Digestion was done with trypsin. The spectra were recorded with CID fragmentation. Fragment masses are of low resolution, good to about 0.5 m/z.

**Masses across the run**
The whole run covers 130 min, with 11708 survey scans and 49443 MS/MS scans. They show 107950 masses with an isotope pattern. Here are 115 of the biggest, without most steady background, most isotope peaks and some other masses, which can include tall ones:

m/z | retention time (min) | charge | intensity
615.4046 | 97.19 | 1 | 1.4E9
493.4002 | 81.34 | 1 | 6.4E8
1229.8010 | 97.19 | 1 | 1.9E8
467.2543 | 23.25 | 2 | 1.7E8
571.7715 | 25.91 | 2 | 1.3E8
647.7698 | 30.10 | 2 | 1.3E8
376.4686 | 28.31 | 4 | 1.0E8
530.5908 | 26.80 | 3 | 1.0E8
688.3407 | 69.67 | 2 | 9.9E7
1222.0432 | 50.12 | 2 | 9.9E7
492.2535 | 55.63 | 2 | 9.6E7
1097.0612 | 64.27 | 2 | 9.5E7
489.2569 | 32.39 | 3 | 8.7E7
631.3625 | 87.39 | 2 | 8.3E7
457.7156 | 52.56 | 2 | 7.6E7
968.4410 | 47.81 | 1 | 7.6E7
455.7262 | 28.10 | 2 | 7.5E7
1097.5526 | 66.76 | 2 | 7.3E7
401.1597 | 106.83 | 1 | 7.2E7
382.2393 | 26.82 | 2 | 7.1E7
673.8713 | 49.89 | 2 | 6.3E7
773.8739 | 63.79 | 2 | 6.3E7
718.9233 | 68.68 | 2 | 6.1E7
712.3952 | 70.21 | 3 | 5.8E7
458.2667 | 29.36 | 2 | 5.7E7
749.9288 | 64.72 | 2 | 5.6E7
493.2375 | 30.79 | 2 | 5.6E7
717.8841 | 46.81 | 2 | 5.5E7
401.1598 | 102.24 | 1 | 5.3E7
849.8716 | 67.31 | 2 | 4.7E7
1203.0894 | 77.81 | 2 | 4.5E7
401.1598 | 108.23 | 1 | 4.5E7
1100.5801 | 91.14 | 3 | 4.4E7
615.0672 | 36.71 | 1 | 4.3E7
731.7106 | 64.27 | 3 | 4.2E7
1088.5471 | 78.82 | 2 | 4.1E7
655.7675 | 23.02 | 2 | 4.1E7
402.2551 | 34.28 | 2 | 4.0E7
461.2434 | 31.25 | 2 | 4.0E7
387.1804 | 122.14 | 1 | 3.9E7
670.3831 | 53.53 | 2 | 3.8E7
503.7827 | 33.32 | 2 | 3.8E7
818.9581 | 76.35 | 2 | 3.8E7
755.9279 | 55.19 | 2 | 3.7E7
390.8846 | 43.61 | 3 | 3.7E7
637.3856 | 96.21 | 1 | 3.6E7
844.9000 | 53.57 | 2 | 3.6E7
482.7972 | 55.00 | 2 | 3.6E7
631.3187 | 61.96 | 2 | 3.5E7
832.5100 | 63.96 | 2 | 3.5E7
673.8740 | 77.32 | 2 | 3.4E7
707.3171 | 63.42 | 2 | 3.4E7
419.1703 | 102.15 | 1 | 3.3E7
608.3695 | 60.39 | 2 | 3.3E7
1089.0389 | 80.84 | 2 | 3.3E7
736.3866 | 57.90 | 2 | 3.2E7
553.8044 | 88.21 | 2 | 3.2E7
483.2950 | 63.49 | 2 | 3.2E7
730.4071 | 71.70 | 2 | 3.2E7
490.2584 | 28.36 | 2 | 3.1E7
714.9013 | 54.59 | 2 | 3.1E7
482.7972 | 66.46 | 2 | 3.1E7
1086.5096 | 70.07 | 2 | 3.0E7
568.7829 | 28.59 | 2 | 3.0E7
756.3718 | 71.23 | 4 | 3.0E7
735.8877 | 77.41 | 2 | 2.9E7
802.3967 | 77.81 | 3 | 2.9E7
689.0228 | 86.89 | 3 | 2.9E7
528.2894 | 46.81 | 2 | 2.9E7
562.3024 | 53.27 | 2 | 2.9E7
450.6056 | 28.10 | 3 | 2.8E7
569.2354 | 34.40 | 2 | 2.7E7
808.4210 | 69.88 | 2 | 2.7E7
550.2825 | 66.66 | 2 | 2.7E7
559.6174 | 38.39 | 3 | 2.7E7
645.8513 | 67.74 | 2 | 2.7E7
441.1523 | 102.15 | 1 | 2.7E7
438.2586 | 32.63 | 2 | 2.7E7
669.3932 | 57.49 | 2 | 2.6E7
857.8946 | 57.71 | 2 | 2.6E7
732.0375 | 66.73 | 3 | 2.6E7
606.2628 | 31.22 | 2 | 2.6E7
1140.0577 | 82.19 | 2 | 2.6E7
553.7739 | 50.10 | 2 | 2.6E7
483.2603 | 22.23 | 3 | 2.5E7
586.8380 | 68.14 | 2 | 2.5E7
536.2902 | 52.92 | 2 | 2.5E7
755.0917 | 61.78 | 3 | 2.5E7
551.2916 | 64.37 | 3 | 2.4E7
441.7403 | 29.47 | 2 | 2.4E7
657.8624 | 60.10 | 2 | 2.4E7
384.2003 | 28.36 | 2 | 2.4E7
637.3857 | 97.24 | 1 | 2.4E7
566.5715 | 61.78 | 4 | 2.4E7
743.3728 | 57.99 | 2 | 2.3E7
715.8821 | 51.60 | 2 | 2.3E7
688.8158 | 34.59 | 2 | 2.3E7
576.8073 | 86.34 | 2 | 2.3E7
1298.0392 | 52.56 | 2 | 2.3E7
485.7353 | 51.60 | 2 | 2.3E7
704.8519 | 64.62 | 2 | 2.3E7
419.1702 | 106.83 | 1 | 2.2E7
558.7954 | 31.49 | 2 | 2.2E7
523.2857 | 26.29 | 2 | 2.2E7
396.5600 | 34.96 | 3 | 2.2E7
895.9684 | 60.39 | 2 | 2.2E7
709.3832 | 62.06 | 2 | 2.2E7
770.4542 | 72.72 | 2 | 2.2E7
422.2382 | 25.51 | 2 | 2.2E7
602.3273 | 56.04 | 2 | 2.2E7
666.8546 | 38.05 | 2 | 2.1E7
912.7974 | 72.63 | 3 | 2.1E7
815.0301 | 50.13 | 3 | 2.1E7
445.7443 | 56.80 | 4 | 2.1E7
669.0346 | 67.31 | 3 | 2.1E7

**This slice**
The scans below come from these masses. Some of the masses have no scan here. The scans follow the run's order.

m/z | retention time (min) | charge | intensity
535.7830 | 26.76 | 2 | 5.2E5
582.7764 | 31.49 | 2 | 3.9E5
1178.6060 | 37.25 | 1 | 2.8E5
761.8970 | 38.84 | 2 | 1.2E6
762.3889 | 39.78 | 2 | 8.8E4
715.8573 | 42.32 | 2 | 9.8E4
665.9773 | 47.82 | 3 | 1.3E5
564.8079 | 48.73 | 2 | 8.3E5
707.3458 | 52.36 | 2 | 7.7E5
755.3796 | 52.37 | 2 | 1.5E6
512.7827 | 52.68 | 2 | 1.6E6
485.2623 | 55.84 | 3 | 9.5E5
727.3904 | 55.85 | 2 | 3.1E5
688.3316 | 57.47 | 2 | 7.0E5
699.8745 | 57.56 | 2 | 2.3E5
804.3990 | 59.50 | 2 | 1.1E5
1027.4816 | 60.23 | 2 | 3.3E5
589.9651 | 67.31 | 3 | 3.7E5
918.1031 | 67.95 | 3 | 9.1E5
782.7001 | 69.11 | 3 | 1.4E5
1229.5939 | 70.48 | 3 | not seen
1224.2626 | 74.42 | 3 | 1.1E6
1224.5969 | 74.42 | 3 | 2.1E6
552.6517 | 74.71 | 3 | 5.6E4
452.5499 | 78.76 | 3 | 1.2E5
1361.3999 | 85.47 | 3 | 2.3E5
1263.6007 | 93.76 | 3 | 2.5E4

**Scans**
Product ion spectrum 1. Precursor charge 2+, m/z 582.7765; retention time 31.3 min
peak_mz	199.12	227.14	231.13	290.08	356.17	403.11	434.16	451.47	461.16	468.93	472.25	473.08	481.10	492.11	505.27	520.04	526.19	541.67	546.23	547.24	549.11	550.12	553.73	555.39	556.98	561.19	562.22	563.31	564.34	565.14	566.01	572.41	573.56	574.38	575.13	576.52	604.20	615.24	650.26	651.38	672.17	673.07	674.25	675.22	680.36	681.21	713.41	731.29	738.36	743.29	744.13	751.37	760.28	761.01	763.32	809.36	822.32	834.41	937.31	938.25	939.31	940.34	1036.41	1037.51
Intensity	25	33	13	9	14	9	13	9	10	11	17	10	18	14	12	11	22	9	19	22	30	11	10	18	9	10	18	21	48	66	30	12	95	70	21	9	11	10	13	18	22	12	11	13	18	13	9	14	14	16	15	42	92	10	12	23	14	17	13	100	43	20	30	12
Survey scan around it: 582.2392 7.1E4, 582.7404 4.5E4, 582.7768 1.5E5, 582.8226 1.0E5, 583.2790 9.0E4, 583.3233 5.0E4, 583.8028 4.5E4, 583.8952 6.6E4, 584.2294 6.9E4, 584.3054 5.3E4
Sequence: ILEEMDSAEK - firm, 99%
Peak annotations: 199.12 a2 | 227.14 b2 | 356.17 b3 | 434.16 y4 | 526.19 y9 2+ | 549.11 y5 | 550.12 y5 13C | 573.56 precursor-H2O 2+ | 680.36 y6 | 731.29 b6 | 809.36 y7 | 938.25 y8 | 939.31 y8 13C

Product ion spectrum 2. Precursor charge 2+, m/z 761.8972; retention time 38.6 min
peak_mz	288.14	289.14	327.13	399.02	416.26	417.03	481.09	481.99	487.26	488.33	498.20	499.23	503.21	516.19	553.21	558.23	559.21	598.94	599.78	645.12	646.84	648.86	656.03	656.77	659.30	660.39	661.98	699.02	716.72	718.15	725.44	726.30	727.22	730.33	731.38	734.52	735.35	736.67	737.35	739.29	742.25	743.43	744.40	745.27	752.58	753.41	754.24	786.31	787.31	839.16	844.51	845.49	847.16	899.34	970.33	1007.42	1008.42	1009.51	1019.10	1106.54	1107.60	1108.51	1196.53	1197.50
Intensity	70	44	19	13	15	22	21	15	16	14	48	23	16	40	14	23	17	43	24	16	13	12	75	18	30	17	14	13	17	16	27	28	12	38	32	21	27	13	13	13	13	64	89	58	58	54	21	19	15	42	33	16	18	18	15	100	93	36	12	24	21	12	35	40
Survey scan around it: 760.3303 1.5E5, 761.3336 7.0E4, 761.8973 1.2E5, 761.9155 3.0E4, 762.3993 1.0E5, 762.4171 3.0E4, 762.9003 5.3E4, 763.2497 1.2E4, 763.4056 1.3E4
Sequence: SNNTVYNATAAGIVK - firm, 99%
Peak annotations: 288.14 a3 | 399.02 b4-H2O | 416.26 y4 | 417.03 b4 | 487.26 y5 | 498.20 b5-H2O | 516.19 b5 | 558.23 y6 | 659.30 y7 | 660.39 y7 13C | 730.33 y8 | 752.58 precursor-H2O 2+ | 844.51 y9 | 845.49 y9 13C | 1007.42 y10 | 1106.54 y11 | 1107.60 y11 13C

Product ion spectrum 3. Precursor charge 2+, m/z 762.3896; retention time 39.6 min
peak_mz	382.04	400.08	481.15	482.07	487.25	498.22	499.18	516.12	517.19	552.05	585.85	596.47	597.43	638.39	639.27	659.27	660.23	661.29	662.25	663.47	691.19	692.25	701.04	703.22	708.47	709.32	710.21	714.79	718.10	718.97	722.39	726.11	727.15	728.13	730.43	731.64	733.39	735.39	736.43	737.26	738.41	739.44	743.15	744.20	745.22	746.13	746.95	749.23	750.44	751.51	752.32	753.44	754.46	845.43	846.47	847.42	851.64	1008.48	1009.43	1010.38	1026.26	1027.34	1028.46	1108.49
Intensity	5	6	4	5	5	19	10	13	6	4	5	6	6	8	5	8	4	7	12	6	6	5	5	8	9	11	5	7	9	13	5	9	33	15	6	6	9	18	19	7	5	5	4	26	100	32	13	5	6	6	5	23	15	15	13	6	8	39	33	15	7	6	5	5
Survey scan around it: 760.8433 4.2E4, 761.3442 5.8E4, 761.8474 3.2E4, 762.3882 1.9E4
Relative to scan 2, this peptide measures about 0.98 Da heavier. The peaks in common include scan 2's b5, y5, y7 and y8.
Sequence: SNNTVYN[Deamidated]ATAAGIVK - good, 95%
Peak annotations: 400.08 b4-NH3 | 487.25 y5 | 498.22 b5-H2O | 516.12 b5 | 659.27 y7 | 660.23 y7 13C | 661.29 b6-H2O | 662.25 b6-NH3 | 718.97 y14 2+ | 730.43 y8 | 753.44 precursor-H2O 2+ | 845.43 y9 | 1008.48 y10 | 1108.49 b11

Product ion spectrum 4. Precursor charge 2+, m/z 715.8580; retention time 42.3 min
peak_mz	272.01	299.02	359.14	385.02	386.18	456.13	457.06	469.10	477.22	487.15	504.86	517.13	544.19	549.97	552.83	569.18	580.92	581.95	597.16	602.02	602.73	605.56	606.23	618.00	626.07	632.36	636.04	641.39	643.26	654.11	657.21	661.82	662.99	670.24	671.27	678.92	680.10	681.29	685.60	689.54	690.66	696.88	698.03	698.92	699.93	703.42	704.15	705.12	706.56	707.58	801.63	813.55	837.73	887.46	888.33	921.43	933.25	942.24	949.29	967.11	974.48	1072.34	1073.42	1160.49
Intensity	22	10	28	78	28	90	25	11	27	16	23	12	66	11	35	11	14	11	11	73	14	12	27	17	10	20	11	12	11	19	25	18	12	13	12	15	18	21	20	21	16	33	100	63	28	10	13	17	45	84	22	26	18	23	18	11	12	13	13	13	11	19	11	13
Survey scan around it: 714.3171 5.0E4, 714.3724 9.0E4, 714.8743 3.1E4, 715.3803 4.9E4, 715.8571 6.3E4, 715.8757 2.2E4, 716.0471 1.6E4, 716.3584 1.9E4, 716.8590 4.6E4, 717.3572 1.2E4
Sequence: YYYQVGIGQSPR - firm, 99%
Peak annotations: 272.01 y2 | 299.02 a2 | 359.14 y3 | 487.15 y4 | 544.19 y5 | 552.83 y10 2+ | 618.00 b4 | 657.21 y6 | 706.56 precursor-H2O 2+ | 813.55 y8 | 887.46 b7 | 1072.34 b9 | 1073.42 b9 13C

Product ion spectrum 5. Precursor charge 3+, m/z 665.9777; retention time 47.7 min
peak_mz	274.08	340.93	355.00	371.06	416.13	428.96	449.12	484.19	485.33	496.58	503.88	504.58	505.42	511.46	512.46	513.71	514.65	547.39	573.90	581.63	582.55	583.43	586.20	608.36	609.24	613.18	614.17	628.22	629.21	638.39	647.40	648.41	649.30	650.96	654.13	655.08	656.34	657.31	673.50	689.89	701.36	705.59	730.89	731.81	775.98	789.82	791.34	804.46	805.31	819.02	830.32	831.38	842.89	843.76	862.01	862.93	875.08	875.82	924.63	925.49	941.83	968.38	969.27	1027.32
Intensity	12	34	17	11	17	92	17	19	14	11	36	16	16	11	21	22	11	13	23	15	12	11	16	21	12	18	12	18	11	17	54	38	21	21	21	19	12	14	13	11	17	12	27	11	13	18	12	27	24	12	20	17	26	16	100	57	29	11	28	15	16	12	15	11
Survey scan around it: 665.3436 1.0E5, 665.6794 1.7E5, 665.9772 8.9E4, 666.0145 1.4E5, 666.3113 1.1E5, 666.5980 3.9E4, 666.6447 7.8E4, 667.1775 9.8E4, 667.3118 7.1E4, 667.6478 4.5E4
Sequence: LC[Carbamidomethyl]DFN[Deamidated]GTC[Carbamidomethyl]PVNVDDLKK - good, 95%
Peak annotations: 274.08 b2 | 673.50 y12 2+ | 689.89 b12 2+ | 730.89 y13 2+ | 791.34 b7-H2O | 804.46 y14 2+ | 862.01 y15 2+ | 941.83 y16 2+ | 969.27 b8

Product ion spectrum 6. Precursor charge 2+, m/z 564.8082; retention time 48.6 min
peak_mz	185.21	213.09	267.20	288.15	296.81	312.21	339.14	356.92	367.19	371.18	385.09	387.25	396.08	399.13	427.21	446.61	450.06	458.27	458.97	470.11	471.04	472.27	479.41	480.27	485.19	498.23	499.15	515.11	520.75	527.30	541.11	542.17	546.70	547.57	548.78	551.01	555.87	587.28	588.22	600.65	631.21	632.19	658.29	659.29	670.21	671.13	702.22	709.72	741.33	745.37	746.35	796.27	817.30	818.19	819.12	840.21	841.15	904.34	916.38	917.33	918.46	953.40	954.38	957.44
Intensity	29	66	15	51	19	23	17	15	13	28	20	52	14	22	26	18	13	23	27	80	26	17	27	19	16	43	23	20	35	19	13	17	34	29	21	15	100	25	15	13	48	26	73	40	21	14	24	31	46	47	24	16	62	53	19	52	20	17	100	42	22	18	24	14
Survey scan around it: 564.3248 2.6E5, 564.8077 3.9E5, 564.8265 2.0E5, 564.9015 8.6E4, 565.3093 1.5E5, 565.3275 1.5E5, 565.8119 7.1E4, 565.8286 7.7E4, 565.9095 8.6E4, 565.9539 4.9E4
Sequence: VLVDAPDMIR - firm, 99%
Peak annotations: 213.09 b2 | 288.15 y2 | 312.21 b3 | 399.13 a4 | 427.21 b4 | 498.23 b5 | 555.87 precursor-H2O 2+ | 631.21 y5 | 632.19 y5 13C | 702.22 y6 | 817.30 y7 | 916.38 y8 | 917.33 y8 13C | 954.38 b9

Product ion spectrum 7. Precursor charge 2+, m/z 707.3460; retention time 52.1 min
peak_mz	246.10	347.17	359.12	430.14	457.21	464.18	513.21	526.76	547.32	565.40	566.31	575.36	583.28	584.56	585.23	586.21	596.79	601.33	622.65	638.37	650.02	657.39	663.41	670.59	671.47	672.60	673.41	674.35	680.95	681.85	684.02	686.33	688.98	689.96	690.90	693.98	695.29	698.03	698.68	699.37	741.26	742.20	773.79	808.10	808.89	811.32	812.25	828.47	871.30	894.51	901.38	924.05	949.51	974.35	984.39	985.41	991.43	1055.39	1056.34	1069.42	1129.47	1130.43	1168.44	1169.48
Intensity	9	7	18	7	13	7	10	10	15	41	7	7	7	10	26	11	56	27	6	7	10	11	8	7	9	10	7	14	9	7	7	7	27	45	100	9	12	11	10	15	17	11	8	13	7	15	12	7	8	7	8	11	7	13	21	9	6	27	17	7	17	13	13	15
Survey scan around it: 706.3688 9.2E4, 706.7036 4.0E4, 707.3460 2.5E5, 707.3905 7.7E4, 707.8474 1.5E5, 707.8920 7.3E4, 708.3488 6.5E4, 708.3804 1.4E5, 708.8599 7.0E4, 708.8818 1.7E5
Sequence: NMLANEGVGAFYK - firm, 99%
Peak annotations: 246.10 b2 | 359.12 b3 | 430.14 b4 | 457.21 y3 | 585.23 y5 | 586.21 y5 13C | 741.26 y7 | 811.32 b8-H2O | 984.39 y9 | 985.41 y9 13C | 1055.39 y10 | 1056.34 y10 13C | 1168.44 y11

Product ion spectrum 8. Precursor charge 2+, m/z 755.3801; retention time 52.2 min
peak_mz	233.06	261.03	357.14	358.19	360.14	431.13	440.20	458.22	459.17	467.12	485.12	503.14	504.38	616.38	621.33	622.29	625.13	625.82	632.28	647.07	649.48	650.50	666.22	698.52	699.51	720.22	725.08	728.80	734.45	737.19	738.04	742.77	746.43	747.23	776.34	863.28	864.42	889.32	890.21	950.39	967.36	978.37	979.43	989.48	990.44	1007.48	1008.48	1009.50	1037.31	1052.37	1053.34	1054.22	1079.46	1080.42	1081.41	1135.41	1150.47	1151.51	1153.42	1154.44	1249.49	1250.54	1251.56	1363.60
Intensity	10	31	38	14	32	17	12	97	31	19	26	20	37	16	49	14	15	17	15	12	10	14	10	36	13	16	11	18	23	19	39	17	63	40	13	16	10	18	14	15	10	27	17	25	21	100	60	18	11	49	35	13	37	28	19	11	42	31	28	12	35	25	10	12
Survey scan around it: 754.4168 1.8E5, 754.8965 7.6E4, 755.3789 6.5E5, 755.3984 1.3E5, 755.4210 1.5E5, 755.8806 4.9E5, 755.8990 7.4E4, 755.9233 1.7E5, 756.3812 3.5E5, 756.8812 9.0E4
Sequence: MEVATDEIYTPIK - good, 85% or MEVATDELYTPIK - speculative, 10%
These differ only by I and L, which have the same mass.
Peak annotations (best match): 233.06 a2 | 261.03 b2 | 357.14 y3 | 360.14 b3 | 431.13 b4 | 440.20 y4-H2O | 458.22 y4 | 459.17 y4 13C | 621.33 y5 | 622.29 y5 13C | 647.07 b6 | 734.45 y6 | 746.43 precursor-H2O 2+ | 776.34 b7 | 863.28 y7 | 864.42 y7 13C | 889.32 b8 | 978.37 y8 | 979.43 y8 13C | 1052.37 b9 | 1053.34 b9 13C | 1079.46 y9 | 1080.42 y9 13C | 1135.41 b10-H2O | 1150.47 y10 | 1151.51 y10 13C | 1153.42 b10 | 1154.44 b10 13C | 1249.49 y11 | 1363.60 b12

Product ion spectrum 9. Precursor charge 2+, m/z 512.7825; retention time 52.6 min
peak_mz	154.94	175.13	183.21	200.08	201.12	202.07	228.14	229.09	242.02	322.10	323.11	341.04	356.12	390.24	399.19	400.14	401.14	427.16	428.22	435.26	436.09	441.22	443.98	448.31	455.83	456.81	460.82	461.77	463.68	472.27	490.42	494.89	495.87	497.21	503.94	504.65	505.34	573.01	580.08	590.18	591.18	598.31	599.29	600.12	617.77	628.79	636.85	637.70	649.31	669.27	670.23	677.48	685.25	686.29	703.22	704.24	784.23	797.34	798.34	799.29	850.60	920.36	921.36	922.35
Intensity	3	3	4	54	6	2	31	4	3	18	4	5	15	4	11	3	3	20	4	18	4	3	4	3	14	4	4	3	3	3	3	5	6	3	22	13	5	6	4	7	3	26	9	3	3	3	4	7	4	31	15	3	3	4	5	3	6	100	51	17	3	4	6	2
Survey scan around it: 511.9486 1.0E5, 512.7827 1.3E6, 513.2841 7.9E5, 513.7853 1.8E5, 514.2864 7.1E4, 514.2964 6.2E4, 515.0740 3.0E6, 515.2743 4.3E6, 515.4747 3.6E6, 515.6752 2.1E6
Sequence: NIQAYLFR - firm, 99%
Peak annotations: 175.13 y1 | 200.08 a2 | 228.14 b2 | 322.10 y2 | 356.12 b3 | 399.19 y6 2+ or a4 | 427.16 b4 | 428.22 b4 13C | 435.26 y3 | 436.09 y3 13C | 455.83 y7 2+ | 503.94 precursor-H2O 2+ | 504.65 precursor-NH3 2+ | 590.18 b5 | 591.18 b5 13C | 598.31 y4 | 599.29 y4 13C | 669.27 y5 | 670.23 y5 13C | 685.25 b6-H2O | 686.29 b6-NH3 | 703.22 b6 | 797.34 y6 | 798.34 y6 13C

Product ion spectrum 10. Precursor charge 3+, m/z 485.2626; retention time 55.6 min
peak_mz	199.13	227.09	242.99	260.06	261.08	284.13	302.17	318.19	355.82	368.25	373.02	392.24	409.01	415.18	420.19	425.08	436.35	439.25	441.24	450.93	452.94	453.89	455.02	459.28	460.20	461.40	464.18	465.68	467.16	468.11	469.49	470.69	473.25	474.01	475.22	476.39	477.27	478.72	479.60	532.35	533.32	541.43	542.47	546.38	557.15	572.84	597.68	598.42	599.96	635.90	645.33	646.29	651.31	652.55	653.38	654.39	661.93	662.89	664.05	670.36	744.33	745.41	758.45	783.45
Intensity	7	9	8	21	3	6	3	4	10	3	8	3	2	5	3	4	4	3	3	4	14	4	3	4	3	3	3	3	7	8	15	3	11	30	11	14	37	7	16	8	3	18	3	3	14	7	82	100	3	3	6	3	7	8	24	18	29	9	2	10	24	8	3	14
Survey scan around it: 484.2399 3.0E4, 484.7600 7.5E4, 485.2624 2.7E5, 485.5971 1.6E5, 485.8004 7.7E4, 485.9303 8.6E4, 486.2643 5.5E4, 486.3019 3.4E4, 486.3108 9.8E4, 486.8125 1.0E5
Sequence: MQLEIELHALEK - good, 95% or MQLEIEIHALEK - speculative, 5%
These differ only by I and L, which have the same mass.
Peak annotations (best match): 260.06 b2 | 355.82 y6 2+ | 477.27 y8 2+ | 479.60 precursor-H2O 3+ | 541.43 y9 2+ | 597.68 y10 2+ | 661.93 y11 2+ | 744.33 b6 | 745.41 b6 13C

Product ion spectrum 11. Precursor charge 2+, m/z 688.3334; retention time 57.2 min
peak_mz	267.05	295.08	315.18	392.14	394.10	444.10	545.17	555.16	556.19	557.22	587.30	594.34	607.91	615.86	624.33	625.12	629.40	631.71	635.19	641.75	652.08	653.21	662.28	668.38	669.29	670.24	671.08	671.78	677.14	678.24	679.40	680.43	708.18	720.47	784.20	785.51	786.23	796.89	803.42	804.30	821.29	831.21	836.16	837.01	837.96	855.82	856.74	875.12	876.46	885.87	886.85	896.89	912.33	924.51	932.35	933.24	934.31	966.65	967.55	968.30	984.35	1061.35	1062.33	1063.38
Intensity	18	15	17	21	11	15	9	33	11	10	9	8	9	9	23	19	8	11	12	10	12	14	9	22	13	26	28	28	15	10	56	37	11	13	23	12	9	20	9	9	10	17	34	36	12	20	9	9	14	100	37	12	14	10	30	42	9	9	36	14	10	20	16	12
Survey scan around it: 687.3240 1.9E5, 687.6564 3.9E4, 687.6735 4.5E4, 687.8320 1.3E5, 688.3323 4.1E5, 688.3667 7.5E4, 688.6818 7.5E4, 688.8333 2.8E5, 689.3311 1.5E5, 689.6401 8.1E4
Sequence: NSLETYIYNMK - firm, 99%
Peak annotations: 315.18 b3 | 392.14 y3 | 444.10 b4 | 545.17 b5 | 555.16 y4 | 556.19 y4 13C | 668.38 y5 | 669.29 y5 13C | 679.40 precursor-H2O 2+ | 708.18 b6 | 804.30 b7-NH3 | 821.29 b7 | 831.21 y6 | 932.35 y7 | 984.35 b8 | 1061.35 y8 | 1062.33 y8 13C

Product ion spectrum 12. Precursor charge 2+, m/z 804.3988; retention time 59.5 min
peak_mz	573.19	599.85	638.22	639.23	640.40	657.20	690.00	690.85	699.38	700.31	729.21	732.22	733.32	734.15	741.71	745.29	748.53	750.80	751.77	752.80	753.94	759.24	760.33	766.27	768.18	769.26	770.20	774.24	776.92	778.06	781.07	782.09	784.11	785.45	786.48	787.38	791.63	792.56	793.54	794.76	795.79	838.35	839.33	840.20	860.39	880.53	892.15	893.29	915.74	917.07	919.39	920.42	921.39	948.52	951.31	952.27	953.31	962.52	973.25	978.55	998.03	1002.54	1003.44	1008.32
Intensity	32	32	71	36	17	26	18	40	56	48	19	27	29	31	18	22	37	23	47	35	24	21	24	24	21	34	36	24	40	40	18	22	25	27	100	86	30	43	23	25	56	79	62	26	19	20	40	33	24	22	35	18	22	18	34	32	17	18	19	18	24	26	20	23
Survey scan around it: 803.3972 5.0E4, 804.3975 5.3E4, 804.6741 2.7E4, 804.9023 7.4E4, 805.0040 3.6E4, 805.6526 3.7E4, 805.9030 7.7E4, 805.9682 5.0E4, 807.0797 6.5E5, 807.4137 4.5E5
Sequence: LDELEGISIGNYER - good, 90%
Peak annotations: 638.22 y5 | 639.23 y5 13C | 657.20 b6 | 770.20 b7 | 838.35 y7 | 951.31 y8 | 1008.32 y9

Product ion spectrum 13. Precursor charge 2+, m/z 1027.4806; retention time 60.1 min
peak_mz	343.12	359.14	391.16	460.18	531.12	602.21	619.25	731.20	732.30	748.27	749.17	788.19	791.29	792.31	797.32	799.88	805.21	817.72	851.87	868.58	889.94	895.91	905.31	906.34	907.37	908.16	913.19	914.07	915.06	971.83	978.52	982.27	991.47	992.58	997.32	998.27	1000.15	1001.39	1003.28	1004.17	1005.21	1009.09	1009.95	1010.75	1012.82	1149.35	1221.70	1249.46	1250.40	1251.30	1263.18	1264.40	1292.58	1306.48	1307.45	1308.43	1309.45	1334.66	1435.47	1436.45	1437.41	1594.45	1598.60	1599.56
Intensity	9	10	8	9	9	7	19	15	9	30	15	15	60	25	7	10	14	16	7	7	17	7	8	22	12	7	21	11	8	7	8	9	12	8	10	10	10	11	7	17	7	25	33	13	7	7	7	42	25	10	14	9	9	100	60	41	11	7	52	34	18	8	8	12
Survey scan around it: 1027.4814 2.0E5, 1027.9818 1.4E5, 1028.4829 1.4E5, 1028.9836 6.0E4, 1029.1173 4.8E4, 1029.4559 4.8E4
Sequence: VENLYEGPMDDPYATAIR - firm, 99%
Peak annotations: 343.12 b3 | 359.14 y3 | 460.18 y4 | 531.12 y5 | 602.21 b5-NH3 | 619.25 b5 | 731.20 b6-NH3 | 732.30 b6-NH3 13C | 748.27 b6 | 749.17 b6 13C | 788.19 b7-NH3 | 791.29 y7 | 792.31 y7 13C | 799.88 y14 2+ | 805.21 b7 | 906.34 y8 | 907.37 y8 13C | 1003.28 y9-H2O | 1249.46 y11 | 1250.40 y11 13C | 1306.48 y12 | 1307.45 y12 13C | 1435.47 y13 | 1436.45 y13 13C | 1594.45 b14 | 1598.60 y14

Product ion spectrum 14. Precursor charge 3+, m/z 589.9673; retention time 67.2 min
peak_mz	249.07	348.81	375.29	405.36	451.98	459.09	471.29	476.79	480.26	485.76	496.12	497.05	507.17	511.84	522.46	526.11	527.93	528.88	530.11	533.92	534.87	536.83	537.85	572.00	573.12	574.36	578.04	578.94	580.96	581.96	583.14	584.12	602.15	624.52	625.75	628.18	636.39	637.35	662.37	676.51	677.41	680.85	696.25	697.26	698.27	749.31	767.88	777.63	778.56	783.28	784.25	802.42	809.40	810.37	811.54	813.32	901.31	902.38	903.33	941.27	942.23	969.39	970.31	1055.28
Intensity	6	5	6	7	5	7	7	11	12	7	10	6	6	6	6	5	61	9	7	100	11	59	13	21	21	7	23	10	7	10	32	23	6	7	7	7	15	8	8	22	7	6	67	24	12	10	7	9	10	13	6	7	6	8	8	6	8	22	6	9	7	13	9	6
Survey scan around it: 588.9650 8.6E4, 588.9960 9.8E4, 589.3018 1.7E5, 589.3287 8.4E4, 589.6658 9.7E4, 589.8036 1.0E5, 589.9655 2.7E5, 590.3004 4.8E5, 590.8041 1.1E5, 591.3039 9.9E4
Sequence: none found

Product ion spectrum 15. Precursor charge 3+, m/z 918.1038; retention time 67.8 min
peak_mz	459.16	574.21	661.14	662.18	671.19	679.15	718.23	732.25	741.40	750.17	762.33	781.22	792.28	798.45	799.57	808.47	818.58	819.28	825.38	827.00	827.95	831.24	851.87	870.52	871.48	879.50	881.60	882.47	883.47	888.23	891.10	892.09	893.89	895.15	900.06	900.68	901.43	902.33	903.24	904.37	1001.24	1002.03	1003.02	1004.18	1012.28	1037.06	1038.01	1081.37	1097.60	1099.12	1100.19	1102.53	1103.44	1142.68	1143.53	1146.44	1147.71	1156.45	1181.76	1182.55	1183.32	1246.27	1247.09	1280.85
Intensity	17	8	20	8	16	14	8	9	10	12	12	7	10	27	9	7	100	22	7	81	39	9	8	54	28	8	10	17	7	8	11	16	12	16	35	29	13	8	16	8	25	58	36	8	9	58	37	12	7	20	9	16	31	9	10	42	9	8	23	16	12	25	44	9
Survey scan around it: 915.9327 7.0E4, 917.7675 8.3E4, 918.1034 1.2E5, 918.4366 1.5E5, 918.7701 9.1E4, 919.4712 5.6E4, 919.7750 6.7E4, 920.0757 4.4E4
Sequence: FLEASMAYVSGNPIMTDKEYDELK selected as M+1 - good, 90%
Peak annotations: 679.15 b6 | 750.17 b7 | 798.45 y13 2+ | 827.00 y14 2+ | 831.24 y22 3+ | 870.52 y15 2+ | 1037.06 y18 2+ | 1102.53 y19 2+ | 1146.44 y20 2+ | 1156.45 b11 | 1181.76 y21 2+ | 1246.27 y22 2+

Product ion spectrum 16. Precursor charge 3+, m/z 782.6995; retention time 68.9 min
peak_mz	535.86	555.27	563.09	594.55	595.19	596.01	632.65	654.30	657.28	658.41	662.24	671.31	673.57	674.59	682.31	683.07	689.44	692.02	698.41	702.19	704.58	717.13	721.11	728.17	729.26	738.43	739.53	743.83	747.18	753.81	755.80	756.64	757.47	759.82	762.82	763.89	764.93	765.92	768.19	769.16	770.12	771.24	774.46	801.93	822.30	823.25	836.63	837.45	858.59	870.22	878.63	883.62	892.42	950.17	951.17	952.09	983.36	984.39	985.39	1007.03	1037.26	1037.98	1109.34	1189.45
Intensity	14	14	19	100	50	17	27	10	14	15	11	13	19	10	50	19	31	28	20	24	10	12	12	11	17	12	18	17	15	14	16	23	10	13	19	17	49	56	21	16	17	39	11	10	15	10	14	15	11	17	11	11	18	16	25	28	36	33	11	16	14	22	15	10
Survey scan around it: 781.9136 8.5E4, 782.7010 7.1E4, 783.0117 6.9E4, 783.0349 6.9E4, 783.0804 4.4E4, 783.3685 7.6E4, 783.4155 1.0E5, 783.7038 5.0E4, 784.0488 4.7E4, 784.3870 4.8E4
Sequence: NNHDIFEIPTTIEC[Carbamidomethyl]VDIC[Carbamidomethyl]R - good, 90%
Peak annotations: 563.09 y4 | 662.24 y5 | 682.31 y11 2+ | 689.44 b12-H2O 2+ | 698.41 b12 2+ | 762.82 b13 2+ | 822.30 y6 | 870.22 b7 | 892.42 b15 2+ | 950.17 b16 2+ | 951.17 y7 | 983.36 b8

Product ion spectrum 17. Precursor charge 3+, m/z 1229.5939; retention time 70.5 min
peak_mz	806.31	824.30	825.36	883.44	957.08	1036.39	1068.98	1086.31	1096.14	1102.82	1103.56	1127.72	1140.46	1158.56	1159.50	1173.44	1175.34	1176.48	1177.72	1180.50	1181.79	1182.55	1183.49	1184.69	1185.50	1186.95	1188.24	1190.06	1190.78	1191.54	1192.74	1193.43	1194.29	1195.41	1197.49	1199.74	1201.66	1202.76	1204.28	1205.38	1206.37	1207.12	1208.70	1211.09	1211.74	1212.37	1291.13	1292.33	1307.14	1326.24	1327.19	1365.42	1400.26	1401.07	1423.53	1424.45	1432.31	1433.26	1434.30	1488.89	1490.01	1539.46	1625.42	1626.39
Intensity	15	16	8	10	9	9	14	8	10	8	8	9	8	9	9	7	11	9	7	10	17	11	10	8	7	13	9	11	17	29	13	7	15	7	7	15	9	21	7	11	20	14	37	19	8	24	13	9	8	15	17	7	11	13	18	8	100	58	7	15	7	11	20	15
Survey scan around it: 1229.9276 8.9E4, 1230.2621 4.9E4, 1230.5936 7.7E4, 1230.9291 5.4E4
Sequence: APIGVGDTIPDGTLPYFDENDQM[Oxidation]QNVSIHSLAAGK - good, 90%
Peak annotations: 824.30 b9 | 825.36 b9 13C | 883.44 y9 | 1036.39 b11 | 1158.56 b22 2+ | 1190.78 y21 2+ | 1326.24 y24 2+ | 1432.31 y26 2+ | 1488.89 y27 2+ | 1539.46 y28 2+ | 1625.42 y30 2+

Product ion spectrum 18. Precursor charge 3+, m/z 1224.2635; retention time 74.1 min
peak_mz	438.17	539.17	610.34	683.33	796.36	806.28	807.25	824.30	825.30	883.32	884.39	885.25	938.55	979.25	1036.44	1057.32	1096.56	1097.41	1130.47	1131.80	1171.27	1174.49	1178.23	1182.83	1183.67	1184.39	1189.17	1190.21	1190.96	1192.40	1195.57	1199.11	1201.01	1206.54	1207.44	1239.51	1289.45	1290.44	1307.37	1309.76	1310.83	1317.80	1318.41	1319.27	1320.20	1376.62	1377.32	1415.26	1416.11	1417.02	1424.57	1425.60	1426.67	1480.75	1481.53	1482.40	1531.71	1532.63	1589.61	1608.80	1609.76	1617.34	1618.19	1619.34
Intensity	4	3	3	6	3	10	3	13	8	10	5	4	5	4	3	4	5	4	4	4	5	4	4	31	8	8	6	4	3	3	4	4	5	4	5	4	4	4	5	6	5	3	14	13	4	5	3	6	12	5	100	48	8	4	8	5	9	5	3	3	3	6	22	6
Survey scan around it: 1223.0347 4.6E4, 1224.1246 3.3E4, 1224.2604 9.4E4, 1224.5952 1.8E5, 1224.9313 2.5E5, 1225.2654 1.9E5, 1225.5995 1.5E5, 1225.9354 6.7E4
Compared with scan 17, the neutral mass is about 15.99 Da lighter. Recurring here: scan 17's b9, b11 and y9. Shifted by that mass, divided by the ion's charge: that scan's y21 2+ to 1182.83, y24 2+ to 1318.41, y26 2+ to 1424.57, y27 2+ to 1480.75, y28 2+ to 1531.71.
Sequence: APIGVGDTIPDGTLPYFDENDQMQNVSIHSLAAGK - good, 90%
Peak annotations: 438.17 b5 | 610.34 b7 | 683.33 y7 | 796.36 y8 | 806.28 b9-H2O | 807.25 b9-H2O 13C | 824.30 b9 | 825.30 b9 13C | 883.32 y9 | 884.39 y9 13C | 1036.44 b11 | 1096.56 y11 | 1097.41 y11 13C | 1182.83 y21 2+ | 1206.54 y12-H2O | 1318.41 y24 2+ | 1424.57 y26 2+ | 1480.75 y27 2+ | 1531.71 y28 2+ | 1617.34 y30 2+

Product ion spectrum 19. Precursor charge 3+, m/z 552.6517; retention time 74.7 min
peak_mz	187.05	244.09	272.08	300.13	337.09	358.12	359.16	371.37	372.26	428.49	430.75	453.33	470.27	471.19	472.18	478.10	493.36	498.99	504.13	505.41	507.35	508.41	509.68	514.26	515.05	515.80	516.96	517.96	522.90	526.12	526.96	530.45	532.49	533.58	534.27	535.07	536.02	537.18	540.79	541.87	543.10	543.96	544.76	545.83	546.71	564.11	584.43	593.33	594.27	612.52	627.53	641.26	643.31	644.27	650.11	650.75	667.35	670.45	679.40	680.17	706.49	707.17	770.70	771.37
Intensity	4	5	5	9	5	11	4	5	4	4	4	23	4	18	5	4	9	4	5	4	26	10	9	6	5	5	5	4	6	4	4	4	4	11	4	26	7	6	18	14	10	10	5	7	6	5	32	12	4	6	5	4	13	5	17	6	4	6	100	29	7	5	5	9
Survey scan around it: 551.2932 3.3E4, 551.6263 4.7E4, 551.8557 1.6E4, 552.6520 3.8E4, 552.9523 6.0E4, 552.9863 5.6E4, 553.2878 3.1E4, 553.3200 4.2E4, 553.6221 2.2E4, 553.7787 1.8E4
Sequence: LLNESLMLVTALNPK - firm, 99%
Peak annotations: 244.09 y2 | 358.12 y3 | 453.33 y4-H2O or b4-NH3 | 470.27 b4 | 471.19 y4 | 472.18 y4 13C | 507.35 b9 2+ | 584.43 b11-H2O 2+ | 593.33 b11 2+ | 643.31 y6 | 644.27 y6 13C | 670.45 b6

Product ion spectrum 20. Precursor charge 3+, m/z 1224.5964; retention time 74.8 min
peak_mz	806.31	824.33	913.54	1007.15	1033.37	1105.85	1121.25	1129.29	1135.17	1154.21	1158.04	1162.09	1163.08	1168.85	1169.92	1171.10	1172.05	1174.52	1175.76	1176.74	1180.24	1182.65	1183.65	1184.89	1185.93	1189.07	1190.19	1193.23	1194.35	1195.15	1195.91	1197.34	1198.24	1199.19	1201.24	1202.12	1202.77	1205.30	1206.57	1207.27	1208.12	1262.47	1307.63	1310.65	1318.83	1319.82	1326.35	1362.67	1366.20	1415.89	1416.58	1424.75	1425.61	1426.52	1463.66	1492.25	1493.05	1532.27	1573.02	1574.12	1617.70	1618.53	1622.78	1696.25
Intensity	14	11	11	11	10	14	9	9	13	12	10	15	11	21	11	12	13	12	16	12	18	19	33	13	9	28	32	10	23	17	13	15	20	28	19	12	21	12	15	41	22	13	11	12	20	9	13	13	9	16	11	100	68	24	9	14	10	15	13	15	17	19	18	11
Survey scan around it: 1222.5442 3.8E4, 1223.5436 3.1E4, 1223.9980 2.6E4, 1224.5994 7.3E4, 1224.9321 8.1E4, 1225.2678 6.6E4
Sequence: APIGVGDTIPDGTLPYFDENDQMQN[Deamidated]VSIHSLAAGK - speculative, 15% or APIGVGDTIPDGTLPYFDEN[Deamidated]DQMQNVSIHSLAAGK - speculative, 15% or APIGVGDTIPDGTLPYFDENDQMQ[Deamidated]NVSIHSLAAGK - speculative, 5% or APIGVGDTIPDGTLPYFDENDQ[Deamidated]MQNVSIHSLAAGK - speculative, 5%
Same sequence; the site is what is uncertain.
Peak annotations (best match): 824.33 b9 | 1307.63 b14 | 1318.83 y24 2+ | 1424.75 y26 2+ | 1617.70 y30 2+

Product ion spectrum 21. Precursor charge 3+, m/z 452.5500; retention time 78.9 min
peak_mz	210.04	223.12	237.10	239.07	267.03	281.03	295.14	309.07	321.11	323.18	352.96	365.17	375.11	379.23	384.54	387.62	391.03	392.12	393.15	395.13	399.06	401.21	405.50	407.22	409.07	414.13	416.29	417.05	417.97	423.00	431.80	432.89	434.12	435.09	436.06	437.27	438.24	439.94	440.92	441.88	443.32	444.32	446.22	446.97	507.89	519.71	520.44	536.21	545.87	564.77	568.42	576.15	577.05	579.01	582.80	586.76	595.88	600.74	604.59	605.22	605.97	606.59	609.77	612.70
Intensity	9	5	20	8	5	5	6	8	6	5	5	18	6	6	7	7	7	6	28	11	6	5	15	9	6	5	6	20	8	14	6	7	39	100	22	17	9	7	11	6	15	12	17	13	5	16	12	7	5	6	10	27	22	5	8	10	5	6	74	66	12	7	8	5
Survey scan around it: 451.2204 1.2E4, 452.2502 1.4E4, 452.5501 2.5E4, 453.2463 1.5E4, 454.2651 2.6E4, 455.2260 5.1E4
Sequence: unknown

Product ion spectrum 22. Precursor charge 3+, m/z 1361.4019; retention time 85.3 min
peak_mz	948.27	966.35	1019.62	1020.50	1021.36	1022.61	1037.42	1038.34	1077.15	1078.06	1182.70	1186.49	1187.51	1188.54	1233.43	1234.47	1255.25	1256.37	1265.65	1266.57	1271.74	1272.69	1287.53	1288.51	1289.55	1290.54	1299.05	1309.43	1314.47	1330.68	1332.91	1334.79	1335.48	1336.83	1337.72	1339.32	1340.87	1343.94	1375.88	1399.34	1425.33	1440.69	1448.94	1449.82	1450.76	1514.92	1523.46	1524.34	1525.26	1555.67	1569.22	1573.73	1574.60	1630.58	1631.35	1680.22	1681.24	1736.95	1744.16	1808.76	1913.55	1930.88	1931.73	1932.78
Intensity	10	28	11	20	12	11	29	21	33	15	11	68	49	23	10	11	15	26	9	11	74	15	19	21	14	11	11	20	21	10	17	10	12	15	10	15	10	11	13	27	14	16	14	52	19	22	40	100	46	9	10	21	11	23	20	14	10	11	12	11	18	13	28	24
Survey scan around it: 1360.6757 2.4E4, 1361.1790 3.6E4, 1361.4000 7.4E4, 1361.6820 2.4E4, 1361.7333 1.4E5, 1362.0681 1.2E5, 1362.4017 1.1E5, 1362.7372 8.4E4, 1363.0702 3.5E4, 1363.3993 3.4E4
Sequence: TGLPVEQVNVPVVGGHAGITILPLFSQATPAANLSEEDIK - tentative, 60%
Peak annotations: 1020.50 b10-NH3 or b21 2+ | 1037.42 b10 | 1038.34 b10 13C | 1186.49 y11 | 1187.51 y11 13C | 1233.43 b12 | 1255.25 b25 2+ | 1287.53 y12 | 1375.88 y27 2+ | 1425.33 y28 2+ | 1448.94 b29 2+ | 1523.46 y30 2+ | 1524.34 b31-NH3 2+ or b31-H2O 2+ | 1555.67 y15-H2O or a16 | 1573.73 y15 | 1574.60 y15 13C | 1930.88 y18

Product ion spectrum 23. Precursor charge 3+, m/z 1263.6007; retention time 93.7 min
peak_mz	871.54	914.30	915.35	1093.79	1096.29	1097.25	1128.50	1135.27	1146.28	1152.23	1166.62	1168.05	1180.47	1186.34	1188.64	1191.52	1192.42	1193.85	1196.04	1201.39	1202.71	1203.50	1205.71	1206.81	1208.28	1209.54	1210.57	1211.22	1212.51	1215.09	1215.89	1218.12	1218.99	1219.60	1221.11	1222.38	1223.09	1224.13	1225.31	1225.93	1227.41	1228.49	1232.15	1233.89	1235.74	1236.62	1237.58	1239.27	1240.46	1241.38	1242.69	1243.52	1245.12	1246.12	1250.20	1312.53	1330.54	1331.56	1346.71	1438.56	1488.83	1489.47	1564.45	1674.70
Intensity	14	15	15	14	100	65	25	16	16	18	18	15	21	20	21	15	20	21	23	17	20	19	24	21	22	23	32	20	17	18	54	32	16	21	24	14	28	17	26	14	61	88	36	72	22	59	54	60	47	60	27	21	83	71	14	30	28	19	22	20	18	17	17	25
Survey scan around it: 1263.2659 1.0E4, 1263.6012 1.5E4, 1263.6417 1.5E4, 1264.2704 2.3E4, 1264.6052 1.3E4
Sequence: SDPAAPVYITIGDGGNLEGLVYEMTQPQPDYSAYR selected as M+1 - tentative, 60%
Peak annotations: 871.54 y7 | 914.30 b9 or b19 2+ | 1096.29 y9 | 1097.25 y9 13C | 1128.50 b11 | 1166.62 b23 2+ | 1215.89 y21 2+ | 1232.15 b24 2+ | 1330.54 y24 2+ | 1346.71 b26 2+

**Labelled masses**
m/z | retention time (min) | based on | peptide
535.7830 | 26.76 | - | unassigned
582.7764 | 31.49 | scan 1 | ILEEMDSAEK
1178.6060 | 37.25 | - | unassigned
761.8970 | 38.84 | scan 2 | SNNTVYNATAAGIVK
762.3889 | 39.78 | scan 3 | SNNTVYN[Deamidated]ATAAGIVK
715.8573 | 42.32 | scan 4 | YYYQVGIGQSPR
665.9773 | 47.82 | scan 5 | LC[Carbamidomethyl]DFN[Deamidated]GTC[Carbamidomethyl]PVNVDDLKK
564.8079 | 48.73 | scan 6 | VLVDAPDMIR
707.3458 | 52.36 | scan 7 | NMLANEGVGAFYK
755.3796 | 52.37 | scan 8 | MEVATDEIYTPIK
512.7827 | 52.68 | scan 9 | NIQAYLFR
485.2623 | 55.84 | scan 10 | MQLEIELHALEK
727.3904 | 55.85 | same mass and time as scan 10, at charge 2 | MQLEIELHALEK
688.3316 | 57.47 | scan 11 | NSLETYIYNMK
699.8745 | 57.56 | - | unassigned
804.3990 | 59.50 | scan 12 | LDELEGISIGNYER
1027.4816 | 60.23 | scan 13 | VENLYEGPMDDPYATAIR
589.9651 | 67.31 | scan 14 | unassigned
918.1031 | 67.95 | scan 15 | FLEASMAYVSGNPIMTDKEYDELK selected as M+1
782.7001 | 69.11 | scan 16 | NNHDIFEIPTTIEC[Carbamidomethyl]VDIC[Carbamidomethyl]R
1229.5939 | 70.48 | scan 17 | APIGVGDTIPDGTLPYFDENDQM[Oxidation]QNVSIHSLAAGK
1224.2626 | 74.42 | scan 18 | APIGVGDTIPDGTLPYFDENDQMQNVSIHSLAAGK
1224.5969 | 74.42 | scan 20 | APIGVGDTIPDGTLPYFDENDQMQN[Deamidated]VSIHSLAAGK (only a guess)
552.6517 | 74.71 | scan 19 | LLNESLMLVTALNPK
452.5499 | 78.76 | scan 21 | unassigned
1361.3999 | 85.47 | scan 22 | TGLPVEQVNVPVVGGHAGITILPLFSQATPAANLSEEDIK (uncertain)
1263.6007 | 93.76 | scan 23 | SDPAAPVYITIGDGGNLEGLVYEMTQPQPDYSAYR selected as M+1 (uncertain)